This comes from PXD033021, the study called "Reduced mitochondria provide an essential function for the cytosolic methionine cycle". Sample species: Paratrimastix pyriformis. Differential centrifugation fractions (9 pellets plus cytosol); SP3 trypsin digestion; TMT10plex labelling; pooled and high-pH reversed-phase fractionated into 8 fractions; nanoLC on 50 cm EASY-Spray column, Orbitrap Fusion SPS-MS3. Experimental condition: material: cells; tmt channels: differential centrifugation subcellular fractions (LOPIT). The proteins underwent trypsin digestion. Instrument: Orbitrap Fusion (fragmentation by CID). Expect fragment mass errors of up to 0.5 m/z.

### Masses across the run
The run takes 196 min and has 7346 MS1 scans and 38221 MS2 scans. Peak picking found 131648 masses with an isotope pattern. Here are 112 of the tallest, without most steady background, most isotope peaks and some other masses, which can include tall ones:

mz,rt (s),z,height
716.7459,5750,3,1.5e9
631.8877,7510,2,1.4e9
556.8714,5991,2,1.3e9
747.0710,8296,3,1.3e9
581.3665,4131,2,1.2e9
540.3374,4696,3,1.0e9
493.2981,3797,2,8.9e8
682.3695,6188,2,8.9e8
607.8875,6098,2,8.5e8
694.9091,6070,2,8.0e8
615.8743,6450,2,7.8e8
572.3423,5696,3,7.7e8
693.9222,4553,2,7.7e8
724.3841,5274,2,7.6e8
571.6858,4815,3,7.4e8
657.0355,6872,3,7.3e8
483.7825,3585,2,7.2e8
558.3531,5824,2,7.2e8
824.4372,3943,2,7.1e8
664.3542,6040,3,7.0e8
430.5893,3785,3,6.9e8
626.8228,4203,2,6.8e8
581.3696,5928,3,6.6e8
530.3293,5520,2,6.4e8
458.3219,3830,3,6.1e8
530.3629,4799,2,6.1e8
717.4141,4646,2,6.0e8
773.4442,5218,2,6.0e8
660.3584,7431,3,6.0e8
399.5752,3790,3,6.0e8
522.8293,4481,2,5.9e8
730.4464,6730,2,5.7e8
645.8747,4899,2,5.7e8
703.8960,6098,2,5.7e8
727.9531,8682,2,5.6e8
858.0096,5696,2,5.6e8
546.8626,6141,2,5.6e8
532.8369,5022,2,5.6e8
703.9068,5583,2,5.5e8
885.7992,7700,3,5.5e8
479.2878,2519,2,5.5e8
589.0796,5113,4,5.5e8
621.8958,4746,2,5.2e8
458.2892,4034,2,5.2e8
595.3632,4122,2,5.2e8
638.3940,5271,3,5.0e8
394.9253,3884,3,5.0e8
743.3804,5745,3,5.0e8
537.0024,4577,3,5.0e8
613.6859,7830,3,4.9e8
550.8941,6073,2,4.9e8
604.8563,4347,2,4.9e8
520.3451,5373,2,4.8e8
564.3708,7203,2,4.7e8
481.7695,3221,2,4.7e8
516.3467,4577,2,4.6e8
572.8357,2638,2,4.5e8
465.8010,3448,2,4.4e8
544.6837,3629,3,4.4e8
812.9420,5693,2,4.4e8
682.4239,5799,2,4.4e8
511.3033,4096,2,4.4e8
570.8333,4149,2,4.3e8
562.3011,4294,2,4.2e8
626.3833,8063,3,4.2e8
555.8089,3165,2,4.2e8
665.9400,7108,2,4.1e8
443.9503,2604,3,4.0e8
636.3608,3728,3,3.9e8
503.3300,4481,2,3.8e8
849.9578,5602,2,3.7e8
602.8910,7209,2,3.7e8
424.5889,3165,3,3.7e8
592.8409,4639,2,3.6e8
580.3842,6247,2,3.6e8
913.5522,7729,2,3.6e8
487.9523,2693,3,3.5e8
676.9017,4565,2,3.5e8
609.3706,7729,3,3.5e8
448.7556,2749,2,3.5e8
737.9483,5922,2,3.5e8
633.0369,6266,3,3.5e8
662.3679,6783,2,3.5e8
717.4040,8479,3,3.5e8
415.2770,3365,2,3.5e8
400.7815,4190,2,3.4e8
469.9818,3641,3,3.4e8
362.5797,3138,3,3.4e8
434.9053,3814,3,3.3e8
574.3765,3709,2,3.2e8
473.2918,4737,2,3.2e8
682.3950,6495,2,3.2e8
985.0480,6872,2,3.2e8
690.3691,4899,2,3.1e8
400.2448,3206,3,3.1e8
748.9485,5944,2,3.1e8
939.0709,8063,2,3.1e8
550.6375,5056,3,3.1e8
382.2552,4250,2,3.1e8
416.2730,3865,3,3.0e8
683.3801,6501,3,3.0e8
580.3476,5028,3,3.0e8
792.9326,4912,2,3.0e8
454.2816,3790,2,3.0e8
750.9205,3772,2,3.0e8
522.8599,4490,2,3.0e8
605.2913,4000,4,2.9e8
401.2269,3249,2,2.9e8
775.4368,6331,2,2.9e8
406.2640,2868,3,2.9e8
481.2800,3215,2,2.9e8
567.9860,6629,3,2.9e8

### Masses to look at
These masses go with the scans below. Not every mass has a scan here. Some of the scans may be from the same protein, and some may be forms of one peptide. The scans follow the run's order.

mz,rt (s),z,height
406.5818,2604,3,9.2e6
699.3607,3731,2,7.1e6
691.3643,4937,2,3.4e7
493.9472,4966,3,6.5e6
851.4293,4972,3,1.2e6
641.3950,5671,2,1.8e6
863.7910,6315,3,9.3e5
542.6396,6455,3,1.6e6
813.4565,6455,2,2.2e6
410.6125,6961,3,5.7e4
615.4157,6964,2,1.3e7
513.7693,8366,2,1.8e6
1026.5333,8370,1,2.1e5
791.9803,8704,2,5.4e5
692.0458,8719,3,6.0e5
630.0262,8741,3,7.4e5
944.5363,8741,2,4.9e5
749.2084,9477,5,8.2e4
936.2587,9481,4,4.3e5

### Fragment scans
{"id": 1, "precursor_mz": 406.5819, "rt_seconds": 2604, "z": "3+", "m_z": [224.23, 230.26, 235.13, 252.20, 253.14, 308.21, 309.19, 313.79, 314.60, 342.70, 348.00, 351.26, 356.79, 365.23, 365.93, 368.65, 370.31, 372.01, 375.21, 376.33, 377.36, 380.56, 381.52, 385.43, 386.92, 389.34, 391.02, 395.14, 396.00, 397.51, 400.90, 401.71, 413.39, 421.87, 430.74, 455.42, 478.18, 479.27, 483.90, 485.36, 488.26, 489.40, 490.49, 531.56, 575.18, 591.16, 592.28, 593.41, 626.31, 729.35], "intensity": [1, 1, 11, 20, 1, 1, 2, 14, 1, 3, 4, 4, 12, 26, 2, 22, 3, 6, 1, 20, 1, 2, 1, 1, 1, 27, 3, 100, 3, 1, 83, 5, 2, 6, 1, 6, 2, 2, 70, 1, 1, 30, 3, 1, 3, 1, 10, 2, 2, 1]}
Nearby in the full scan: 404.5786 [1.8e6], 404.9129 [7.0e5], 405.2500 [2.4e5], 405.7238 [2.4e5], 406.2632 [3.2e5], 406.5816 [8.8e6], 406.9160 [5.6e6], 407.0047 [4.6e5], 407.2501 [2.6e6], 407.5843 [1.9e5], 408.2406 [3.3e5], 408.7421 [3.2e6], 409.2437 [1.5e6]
Fragment annotation: 400.90 is p-H2O 3+, 483.90 is y7 2+, 489.40 is y2, 365.23 is b7 2+, 368.65 is y8 3+, 376.33 is y1, 252.20 is b2, 313.79 is y3 2+, 235.13 is b2-NH3, 592.28 is b6, 421.87 is b8 2+, 455.42 is y6 2+, 490.49 is y2 13C, 370.31 is y4 2+, 626.31 is y3, 479.27 is b5, 593.41 is b6 13C, 377.36 is y1 13C
Best match: NHGVALHLK(+229.16) - 0.99

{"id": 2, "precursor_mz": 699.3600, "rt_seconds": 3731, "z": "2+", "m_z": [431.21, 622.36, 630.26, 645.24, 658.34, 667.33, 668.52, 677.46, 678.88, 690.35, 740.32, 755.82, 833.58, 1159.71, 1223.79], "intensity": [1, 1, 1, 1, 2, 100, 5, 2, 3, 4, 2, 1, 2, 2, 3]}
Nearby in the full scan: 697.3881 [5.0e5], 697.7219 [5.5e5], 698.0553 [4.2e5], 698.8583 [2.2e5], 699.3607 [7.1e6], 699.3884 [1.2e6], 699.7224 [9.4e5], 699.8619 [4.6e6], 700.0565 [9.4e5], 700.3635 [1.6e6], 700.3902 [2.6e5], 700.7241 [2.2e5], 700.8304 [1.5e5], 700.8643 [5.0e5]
Fragment annotation: 690.35 is p-H2O 2+, 1223.79 is b9, 833.58 is y7
Best match: (+229.16)-SM(+15.99)TEITSIDR - 0.60; or something else - 0.40

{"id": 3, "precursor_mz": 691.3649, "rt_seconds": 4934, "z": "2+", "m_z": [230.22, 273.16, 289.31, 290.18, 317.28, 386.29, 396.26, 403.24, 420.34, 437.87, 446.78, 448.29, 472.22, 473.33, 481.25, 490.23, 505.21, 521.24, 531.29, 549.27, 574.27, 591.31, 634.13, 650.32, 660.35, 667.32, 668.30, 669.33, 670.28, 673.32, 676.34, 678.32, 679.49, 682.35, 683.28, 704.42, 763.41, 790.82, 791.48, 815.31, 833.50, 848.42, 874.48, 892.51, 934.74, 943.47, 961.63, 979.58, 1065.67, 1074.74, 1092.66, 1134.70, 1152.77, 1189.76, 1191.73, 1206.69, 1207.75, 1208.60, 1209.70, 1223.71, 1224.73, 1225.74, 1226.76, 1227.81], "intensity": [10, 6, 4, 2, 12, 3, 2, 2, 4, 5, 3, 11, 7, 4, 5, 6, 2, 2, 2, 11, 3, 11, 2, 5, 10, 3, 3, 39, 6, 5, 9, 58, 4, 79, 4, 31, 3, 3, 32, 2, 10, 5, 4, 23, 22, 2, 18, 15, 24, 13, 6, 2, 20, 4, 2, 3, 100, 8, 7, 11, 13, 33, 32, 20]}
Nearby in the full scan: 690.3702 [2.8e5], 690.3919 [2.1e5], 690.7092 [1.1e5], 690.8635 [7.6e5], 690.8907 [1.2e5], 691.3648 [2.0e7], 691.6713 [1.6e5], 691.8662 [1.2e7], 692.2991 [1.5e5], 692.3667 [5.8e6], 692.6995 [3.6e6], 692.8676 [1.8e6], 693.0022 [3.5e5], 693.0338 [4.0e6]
Fragment annotation: 1207.75 is b9, 682.35 is p-H2O 2+, 678.32 is b4, 791.48 is b5, 704.42 is y6, 1065.67 is y9, 892.51 is b6, 961.63 is b7-H2O, 979.58 is b7, 1074.74 is b8-H2O, 317.28 is b1, 549.27 is b3, 448.29 is b2, 591.31 is y5, 660.35 is b4-H2O, 833.50 is y7, 1208.60 is b9 13C, 472.22 is y4-H2O, 273.16 is y2-NH3, 1092.66 is b8, 490.23 is y4, 650.32 is a4, 289.31 is a1, 1189.76 is b9-H2O, 679.49 is b4 13C, 874.48 is b6-H2O, 420.34 is a2, 574.27 is y5-NH3, 763.41 is a5, 386.29 is y3-NH3, 403.24 is y3, 531.29 is b3-H2O, 290.18 is y2
Best match: (+229.16)-SMTEITSIDR - 0.99

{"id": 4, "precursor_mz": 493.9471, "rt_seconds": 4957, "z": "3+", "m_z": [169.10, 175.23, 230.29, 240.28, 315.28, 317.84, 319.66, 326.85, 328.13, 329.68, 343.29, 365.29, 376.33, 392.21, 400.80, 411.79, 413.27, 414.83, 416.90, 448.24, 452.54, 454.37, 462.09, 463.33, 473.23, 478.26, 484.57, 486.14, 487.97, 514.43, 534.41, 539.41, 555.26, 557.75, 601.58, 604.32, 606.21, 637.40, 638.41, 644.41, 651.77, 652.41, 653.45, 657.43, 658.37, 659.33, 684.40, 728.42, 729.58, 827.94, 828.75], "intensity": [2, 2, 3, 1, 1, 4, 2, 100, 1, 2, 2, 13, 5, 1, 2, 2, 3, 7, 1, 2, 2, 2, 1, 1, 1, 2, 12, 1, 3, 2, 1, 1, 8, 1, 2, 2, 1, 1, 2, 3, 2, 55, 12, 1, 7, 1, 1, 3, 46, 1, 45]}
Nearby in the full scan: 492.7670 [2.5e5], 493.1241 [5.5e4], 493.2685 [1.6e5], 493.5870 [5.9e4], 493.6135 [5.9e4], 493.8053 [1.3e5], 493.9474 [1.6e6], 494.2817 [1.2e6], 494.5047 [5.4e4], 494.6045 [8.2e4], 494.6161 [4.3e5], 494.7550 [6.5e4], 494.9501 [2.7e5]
Fragment annotation: 326.85 is y6 2+, 652.41 is y6, 729.58 is b4, 828.75 is b5, 365.29 is b4 2+, 484.57 is y4, 555.26 is y5, 658.37 is b3, 414.83 is b5 2+, 376.33 is y7 2+, 644.41 is b10-H2O 2+, 413.27 is y3, 659.33 is b3 13C
Best match: (+229.16)-LWEAVPAATHR - 0.99

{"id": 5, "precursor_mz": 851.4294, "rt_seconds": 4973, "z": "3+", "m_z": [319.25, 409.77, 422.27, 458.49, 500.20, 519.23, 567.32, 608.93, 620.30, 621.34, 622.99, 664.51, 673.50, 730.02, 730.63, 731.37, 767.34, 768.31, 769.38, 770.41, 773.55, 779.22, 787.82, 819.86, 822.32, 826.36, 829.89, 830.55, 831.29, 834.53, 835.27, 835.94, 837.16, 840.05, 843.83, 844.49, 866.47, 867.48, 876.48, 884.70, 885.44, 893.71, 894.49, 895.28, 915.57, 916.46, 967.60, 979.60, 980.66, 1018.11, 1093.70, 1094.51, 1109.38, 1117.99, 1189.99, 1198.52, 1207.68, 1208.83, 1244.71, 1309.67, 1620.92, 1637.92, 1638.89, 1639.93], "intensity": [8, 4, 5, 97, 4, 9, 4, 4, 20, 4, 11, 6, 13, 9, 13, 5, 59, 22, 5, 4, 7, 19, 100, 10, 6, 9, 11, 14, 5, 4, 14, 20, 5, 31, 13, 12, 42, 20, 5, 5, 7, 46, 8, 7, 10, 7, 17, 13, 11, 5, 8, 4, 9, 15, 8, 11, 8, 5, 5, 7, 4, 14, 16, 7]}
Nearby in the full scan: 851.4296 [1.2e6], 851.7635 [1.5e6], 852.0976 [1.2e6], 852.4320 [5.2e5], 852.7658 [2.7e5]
Fragment annotation: 787.82 is b13 2+, 458.49 is b6 2+, 767.34 is y7, 893.71 is b15 2+, 866.47 is y8, 768.31 is y7 13C, 620.30 is y6, 867.48 is y8 13C, 1638.89 is y16 13C, 1117.99 is b19 2+, 1637.92 is y16, 843.83 is b14 2+, 730.63 is b12 2+, 673.50 is b11 2+, 979.60 is y9, 622.99 is b10 2+, 819.86 is y16 2+, 915.57 is b6, 519.23 is y5, 1093.70 is y10, 1207.68 is y11, 319.25 is y3, 1189.99 is b21 2+, 916.46 is b6 13C, 664.51 is b11-H2O 2+, 1208.83 is y11 13C, 884.70 is b15-H2O 2+, 1244.71 is b10, 1094.51 is y10 13C, 621.34 is y6 13C, 500.20 is b2-NH3
Best match: (+229.16)-MRPVSDGSGQTNNLVFTAESGR - 0.99

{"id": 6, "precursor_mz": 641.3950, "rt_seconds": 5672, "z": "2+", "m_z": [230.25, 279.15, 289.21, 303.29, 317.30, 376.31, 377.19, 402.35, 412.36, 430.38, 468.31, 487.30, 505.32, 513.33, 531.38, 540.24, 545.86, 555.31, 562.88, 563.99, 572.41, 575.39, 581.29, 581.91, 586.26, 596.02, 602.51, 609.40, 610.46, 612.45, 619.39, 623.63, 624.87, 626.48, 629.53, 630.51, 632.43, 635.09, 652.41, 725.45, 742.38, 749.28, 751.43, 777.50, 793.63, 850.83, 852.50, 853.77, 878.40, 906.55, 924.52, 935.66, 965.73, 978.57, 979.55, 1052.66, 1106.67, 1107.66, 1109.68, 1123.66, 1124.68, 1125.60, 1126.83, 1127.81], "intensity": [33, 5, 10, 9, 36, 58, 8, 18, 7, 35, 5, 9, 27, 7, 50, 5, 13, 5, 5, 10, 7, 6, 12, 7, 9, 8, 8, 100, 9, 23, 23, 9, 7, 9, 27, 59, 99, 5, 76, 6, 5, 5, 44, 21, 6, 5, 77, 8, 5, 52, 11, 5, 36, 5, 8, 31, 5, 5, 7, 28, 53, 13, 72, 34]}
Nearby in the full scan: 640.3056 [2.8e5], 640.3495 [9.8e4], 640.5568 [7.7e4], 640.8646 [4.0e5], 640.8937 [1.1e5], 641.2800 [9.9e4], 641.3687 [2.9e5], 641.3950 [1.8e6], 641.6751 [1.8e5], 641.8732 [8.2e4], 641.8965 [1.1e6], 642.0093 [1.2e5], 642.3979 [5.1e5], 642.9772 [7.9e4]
Fragment annotation: 632.43 is p-H2O 2+, 852.50 is y5, 652.41 is y3, 630.51 is b4, 376.31 is y1, 906.55 is b6, 531.38 is b3, 751.43 is y4, 965.73 is y6, 317.30 is b1, 430.38 is b2, 505.32 is y2, 612.45 is b4-H2O, 777.50 is b5, 402.35 is a2, 289.21 is a1, 487.30 is y2-H2O, 377.19 is y1 13C, 602.51 is a4, 412.36 is b2-H2O, 513.33 is b3-H2O
Best match: (+229.16)-SITVFEK(+229.16) - 0.99

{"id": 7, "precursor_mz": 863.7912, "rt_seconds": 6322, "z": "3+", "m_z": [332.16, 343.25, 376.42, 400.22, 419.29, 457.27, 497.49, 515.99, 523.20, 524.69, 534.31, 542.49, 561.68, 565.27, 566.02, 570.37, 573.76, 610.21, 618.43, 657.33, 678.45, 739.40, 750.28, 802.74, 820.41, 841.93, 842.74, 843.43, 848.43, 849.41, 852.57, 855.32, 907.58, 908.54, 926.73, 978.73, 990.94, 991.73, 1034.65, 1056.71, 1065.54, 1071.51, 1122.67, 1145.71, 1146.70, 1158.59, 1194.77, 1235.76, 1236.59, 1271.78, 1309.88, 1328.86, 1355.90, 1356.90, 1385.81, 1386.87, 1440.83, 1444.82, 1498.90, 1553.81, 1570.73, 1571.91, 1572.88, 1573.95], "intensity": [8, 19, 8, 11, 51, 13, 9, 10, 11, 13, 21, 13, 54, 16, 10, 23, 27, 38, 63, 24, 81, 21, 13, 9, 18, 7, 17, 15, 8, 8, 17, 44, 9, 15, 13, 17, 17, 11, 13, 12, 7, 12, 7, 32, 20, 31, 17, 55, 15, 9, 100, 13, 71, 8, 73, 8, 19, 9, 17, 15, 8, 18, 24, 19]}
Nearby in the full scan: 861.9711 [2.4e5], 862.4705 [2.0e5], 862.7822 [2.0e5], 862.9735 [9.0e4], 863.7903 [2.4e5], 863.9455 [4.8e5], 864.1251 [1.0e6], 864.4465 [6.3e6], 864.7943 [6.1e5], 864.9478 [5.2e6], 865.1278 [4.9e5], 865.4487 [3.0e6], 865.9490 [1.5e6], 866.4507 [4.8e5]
Fragment annotation: 610.21 is b10 2+, 1145.71 is y8, 657.33 is b11-H2O 2+, 1146.70 is y8 13C, 843.43 is y5-NH3, 524.69 is y7 2+ or b8 2+, 907.58 is y15 2+, 1444.82 is b12, 376.42 is y1
Best match: (+229.16)-C(+57.02)VTADGNTVALIPGMYHSPK(+229.16) - 0.40; or something else - 0.60

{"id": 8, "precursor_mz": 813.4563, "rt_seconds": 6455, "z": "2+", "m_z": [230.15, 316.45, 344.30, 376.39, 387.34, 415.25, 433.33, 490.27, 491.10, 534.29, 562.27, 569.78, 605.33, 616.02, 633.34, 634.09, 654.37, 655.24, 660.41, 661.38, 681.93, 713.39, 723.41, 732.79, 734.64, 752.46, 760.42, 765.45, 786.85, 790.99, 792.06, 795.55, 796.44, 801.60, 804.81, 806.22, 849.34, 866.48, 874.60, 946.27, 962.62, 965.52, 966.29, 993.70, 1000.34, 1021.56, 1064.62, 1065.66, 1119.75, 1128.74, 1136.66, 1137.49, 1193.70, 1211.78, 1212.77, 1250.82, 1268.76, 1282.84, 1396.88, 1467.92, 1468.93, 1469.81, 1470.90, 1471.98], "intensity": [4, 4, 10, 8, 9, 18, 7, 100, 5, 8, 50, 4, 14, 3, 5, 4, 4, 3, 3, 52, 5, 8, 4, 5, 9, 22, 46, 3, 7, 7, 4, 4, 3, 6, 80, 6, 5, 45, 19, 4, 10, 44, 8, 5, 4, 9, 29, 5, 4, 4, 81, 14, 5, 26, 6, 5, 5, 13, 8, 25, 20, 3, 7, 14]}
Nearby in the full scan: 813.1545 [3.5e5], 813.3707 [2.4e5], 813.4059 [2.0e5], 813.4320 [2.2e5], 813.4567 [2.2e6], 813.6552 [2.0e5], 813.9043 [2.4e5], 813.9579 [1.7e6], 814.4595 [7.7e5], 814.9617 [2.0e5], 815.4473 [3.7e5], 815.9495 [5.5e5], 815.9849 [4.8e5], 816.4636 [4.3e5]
Fragment annotation: 490.27 is y3, 1136.66 is b8, 804.81 is p-H2O 2+, 661.38 is b4, 562.27 is b3, 760.42 is b5, 866.48 is y6, 965.52 is y7, 1064.62 is y8, 1211.78 is y9, 752.46 is y5, 874.60 is b6, 415.25 is b2, 605.33 is y4, 1137.49 is b8 13C, 1282.84 is y10, 344.30 is b1, 1021.56 is b7, 387.34 is a2, 534.29 is a3, 376.39 is y1, 433.33 is y2, 1212.77 is y9 13C, 1065.66 is y8 13C, 491.10 is y3 13C, 849.34 is y6-NH3
Best match: (+229.16)-NAFVVNFDGGK(+229.16) - 0.99

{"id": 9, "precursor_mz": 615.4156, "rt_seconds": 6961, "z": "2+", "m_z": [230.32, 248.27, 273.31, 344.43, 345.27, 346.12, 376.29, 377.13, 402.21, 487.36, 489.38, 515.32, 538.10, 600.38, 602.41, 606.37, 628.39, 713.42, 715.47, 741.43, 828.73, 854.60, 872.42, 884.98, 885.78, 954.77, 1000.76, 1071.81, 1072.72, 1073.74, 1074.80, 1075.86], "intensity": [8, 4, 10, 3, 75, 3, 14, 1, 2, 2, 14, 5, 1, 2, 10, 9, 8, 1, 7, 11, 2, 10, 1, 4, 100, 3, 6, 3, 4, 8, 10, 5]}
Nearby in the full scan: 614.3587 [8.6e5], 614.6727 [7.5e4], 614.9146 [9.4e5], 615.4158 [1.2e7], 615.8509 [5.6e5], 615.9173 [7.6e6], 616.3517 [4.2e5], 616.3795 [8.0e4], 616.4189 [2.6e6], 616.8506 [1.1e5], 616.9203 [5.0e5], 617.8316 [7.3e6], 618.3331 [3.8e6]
Fragment annotation: 885.78 is y6, 345.27 is b1, 376.29 is y1, 489.38 is y2, 741.43 is b5, 854.60 is b6, 602.41 is y3, 606.37 is p-H2O 2+, 628.39 is b4, 715.47 is y4, 515.32 is b3, 487.36 is a3, 402.21 is b2, 377.13 is y1 13C
Best match: (+229.16)-N(+0.98)GLLIIK(+229.16) - 0.99

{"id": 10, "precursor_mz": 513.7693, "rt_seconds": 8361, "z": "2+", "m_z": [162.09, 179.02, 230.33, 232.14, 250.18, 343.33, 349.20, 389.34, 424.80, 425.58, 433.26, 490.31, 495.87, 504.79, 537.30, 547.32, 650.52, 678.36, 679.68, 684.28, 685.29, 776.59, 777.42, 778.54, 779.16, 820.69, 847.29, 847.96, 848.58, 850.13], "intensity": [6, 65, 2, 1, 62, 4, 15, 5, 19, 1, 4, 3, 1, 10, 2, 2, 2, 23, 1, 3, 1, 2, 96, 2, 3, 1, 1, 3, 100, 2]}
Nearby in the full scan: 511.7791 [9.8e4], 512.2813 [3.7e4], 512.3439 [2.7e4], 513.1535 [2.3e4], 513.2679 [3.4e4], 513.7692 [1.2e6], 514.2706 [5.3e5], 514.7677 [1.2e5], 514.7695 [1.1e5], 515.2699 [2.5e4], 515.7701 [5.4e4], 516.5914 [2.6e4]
Fragment annotation: 848.58 is b6, 777.42 is b5, 179.02 is y1, 250.18 is y2, 678.36 is b4, 349.20 is y3, 504.79 is p-H2O 2+, 162.09 is y1-NH3, 343.33 is b1, 684.28 is y6, 490.31 is b2, 547.32 is b3, 778.54 is b5 13C, 685.29 is y6 13C
Best match: (+229.16)-LFGMVAC(+57.02) - 0.99

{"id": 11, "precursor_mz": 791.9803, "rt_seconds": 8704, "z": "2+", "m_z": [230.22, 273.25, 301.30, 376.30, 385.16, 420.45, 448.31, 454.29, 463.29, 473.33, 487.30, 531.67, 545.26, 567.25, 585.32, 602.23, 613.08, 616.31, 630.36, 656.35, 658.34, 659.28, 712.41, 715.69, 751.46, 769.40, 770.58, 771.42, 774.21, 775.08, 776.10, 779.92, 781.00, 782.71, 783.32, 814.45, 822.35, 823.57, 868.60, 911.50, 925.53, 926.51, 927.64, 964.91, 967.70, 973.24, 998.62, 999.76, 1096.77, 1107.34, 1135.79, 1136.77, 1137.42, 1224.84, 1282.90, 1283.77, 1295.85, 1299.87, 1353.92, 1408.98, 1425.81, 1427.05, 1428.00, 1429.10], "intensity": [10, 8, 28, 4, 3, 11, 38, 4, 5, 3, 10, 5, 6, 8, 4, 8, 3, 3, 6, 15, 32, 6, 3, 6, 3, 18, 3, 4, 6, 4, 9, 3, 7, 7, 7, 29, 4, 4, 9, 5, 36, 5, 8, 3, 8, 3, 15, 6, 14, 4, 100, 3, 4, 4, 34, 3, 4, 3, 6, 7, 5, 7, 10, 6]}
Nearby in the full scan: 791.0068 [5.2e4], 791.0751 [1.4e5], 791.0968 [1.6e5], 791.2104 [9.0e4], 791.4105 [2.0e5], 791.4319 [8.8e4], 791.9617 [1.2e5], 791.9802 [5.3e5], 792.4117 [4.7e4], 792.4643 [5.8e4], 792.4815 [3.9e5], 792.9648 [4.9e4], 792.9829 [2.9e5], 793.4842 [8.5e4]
Fragment annotation: 1135.79 is y10, 448.31 is b2, 925.53 is y8, 1282.90 is y11, 658.34 is b4, 301.30 is b1, 1096.77 is b8, 420.45 is a2, 487.30 is y4, 868.60 is b6, 967.70 is b7, 273.25 is a1, 1408.98 is b11, 659.28 is b4 13C, 630.36 is a4, 545.26 is b3, 463.29 is y8 2+, 926.51 is y8 13C, 1224.84 is b9, 1295.85 is b10, 616.31 is y5, 1283.77 is y11 13C, 1136.77 is y10 13C
Best match: (+229.16)-AFPIPLVEQALR - 0.99

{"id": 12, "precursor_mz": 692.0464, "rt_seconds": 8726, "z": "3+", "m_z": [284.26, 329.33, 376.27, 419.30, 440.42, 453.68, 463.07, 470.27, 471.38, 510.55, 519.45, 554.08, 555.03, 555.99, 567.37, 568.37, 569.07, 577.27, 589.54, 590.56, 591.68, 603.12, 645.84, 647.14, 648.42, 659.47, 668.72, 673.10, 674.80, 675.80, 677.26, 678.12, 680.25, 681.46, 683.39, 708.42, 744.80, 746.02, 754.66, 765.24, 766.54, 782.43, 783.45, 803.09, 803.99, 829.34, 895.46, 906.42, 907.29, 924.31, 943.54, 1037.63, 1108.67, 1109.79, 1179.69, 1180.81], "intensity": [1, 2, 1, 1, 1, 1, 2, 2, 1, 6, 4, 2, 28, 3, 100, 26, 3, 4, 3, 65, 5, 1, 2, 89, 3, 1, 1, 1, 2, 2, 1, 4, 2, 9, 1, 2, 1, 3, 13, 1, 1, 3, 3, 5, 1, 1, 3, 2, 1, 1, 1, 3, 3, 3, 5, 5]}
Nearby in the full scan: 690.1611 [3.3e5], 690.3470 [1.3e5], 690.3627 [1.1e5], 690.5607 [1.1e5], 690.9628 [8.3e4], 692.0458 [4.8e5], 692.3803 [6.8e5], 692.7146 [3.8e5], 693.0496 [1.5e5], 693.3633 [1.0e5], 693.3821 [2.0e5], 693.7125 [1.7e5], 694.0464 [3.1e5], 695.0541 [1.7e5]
Fragment annotation: 567.37 is y5, 647.14 is b10 2+, 590.56 is b9 2+, 555.03 is b8 2+, 568.37 is y5 13C, 754.66 is b12 2+, 681.46 is b11-H2O 2+, 1179.69 is b9, 803.09 is b13 2+, 577.27 is b3, 782.43 is y7, 1108.67 is b8, 895.46 is y8, 470.27 is y4
Best match: (+229.16)-SFIMESLAAISQPPPTR - 0.99

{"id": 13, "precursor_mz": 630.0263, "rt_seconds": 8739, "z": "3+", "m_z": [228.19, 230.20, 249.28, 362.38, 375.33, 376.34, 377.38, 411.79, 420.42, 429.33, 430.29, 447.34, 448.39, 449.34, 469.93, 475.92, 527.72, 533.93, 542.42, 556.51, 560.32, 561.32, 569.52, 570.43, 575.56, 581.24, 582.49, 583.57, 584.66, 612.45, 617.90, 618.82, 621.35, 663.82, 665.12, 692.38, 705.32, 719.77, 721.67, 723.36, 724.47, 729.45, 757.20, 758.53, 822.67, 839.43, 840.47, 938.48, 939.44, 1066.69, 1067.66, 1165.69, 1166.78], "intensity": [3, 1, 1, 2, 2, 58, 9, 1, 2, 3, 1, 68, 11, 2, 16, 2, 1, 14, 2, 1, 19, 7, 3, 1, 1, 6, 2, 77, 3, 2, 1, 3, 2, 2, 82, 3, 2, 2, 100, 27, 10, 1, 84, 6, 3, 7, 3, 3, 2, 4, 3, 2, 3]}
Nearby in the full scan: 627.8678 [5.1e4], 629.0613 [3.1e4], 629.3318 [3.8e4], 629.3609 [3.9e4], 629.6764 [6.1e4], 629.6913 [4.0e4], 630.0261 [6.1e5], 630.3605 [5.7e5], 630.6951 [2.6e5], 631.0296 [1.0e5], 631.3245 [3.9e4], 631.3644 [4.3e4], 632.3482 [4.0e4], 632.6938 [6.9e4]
Fragment annotation: 721.67 is b10 2+, 757.20 is b11 2+, 665.12 is b9 2+, 583.57 is b8 2+, 447.34 is y2, 376.34 is y1, 723.36 is y4, 560.32 is y3, 469.93 is b6 2+, 533.93 is b7 2+, 448.39 is y2 13C, 724.47 is y4 13C, 377.38 is y1 13C, 839.43 is b5, 561.32 is y3 13C, 1066.69 is b7, 822.67 is y5, 1067.66 is b7 13C, 692.38 is b4, 938.48 is b6, 840.47 is b5 13C, 429.33 is y2-H2O, 621.35 is b3, 475.92 is y6 2+, 362.38 is y4 2+, 939.44 is b6 13C, 1165.69 is b8, 430.29 is y2-H2O 13C
Best match: (+229.16)-EDFAFVQVYLAK(+229.16) - 0.99

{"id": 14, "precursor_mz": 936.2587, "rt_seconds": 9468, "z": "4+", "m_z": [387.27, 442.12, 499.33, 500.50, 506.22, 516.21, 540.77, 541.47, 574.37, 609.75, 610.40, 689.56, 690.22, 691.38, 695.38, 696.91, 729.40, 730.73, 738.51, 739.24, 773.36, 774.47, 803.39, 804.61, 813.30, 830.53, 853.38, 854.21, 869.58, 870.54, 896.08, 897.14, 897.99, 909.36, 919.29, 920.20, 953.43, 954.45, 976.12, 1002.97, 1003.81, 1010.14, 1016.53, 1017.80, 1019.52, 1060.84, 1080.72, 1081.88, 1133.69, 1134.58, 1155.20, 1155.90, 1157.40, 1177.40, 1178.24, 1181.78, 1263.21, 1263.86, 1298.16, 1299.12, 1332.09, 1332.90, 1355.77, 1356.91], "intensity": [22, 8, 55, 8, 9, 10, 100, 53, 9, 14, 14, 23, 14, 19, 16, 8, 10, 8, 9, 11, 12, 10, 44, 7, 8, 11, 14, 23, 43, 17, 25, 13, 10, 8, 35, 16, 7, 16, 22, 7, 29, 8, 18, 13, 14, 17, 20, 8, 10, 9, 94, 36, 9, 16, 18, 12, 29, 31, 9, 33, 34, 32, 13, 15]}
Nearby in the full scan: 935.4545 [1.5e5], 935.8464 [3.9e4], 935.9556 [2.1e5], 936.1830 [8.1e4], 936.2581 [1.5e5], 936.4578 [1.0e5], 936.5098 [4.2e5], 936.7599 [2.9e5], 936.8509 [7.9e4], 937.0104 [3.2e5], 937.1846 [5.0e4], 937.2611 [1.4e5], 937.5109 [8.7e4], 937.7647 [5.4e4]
Fragment annotation: 540.77 is y10 2+, 1332.09 is b24 2+, 387.27 is y7 2+, 1080.72 is y10, 1016.53 is b8, 695.38 is y13 2+, 1177.40 is b21 2+, 853.38 is y17 2+, 1019.52 is b17 2+, 773.36 is y7, 830.53 is b6, 1133.69 is b20 2+, 729.40 is b5, 1298.16 is y25 2+, 506.22 is y4, 1081.88 is y10 13C, 1010.14 is b17-H2O 2+, 442.12 is b2, 953.43 is y19 2+, 1002.97 is y20 2+
Best match: (+229.16)-LVTGETGEMAYDQLVISTGASPIVPPLPGLPHPR - 0.99

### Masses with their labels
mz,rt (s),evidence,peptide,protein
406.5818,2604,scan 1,NHGVALHLK(+229.16),Coenzyme A disulfide reductase (A0ABQ8U5N0)
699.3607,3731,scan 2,(+229.16)-SM(+15.99)TEITSIDR (uncertain),"Coenzyme A disulfide reductase (A0ABQ8U5N0), if the peptide is right"
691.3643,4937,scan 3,(+229.16)-SMTEITSIDR,Coenzyme A disulfide reductase (A0ABQ8U5N0)
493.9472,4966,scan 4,(+229.16)-LWEAVPAATHR,protein-tyrosine-phosphatase (A0ABQ8URQ5)
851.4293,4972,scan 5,(+229.16)-MRPVSDGSGQTNNLVFTAESGR,protein-tyrosine-phosphatase (A0ABQ8URQ5)
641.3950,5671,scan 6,(+229.16)-SITVFEK(+229.16),Coenzyme A disulfide reductase (A0ABQ8U5N0)
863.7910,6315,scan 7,(+229.16)-C(+57.02)VTADGNTVALIPGMYHSPK(+229.16) (only a guess),"protein-tyrosine-phosphatase (A0ABQ8URQ5), if the peptide is right"
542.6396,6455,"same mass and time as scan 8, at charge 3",(+229.16)-NAFVVNFDGGK(+229.16),protein-tyrosine-phosphatase (A0ABQ8URQ5)
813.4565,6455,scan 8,(+229.16)-NAFVVNFDGGK(+229.16),protein-tyrosine-phosphatase (A0ABQ8URQ5)
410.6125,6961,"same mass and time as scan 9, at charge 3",(+229.16)-N(+0.98)GLLIIK(+229.16),Coenzyme A disulfide reductase (A0ABQ8U5N0)
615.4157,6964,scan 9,(+229.16)-N(+0.98)GLLIIK(+229.16),Coenzyme A disulfide reductase (A0ABQ8U5N0)
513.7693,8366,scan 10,(+229.16)-LFGMVAC(+57.02),Coenzyme A disulfide reductase (A0ABQ8U5N0)
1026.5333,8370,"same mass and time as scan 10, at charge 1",(+229.16)-LFGMVAC(+57.02),Coenzyme A disulfide reductase (A0ABQ8U5N0)
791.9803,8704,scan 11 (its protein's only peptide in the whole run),(+229.16)-AFPIPLVEQALR,Ribosome maturation protein SBDS (A0ABQ8U9J8) (rests on one peptide)
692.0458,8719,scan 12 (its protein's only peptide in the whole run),(+229.16)-SFIMESLAAISQPPPTR,EF-hand domain-containing protein (A0ABQ8UF50) (rests on one peptide)
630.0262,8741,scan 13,(+229.16)-EDFAFVQVYLAK(+229.16),protein-tyrosine-phosphatase (A0ABQ8URQ5)
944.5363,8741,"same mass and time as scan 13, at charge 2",(+229.16)-EDFAFVQVYLAK(+229.16),protein-tyrosine-phosphatase (A0ABQ8URQ5)
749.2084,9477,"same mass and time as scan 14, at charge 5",(+229.16)-LVTGETGEMAYDQLVISTGASPIVPPLPGLPHPR,Coenzyme A disulfide reductase (A0ABQ8U5N0)
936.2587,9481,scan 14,(+229.16)-LVTGETGEMAYDQLVISTGASPIVPPLPGLPHPR,Coenzyme A disulfide reductase (A0ABQ8U5N0)

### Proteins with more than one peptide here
- Scans 1, 3, 6, 9, 10 and 14: 6 peptides of Coenzyme A disulfide reductase (PAPYR_10563, A0ABQ8U5N0). These scans cover residues 32-38, 61-67, 81-90, 100-133, 265-273 and 395-401 of its 647 residues. Scan 2 may belong here too.
- Scans 4, 5, 8 and 13: 4 peptides of protein-tyrosine-phosphatase (PAPYR_3754, A0ABQ8URQ5). These scans cover residues 93-104, 212-222, 396-417 and 460-470 of its 1045 residues. Scan 7 may belong here too.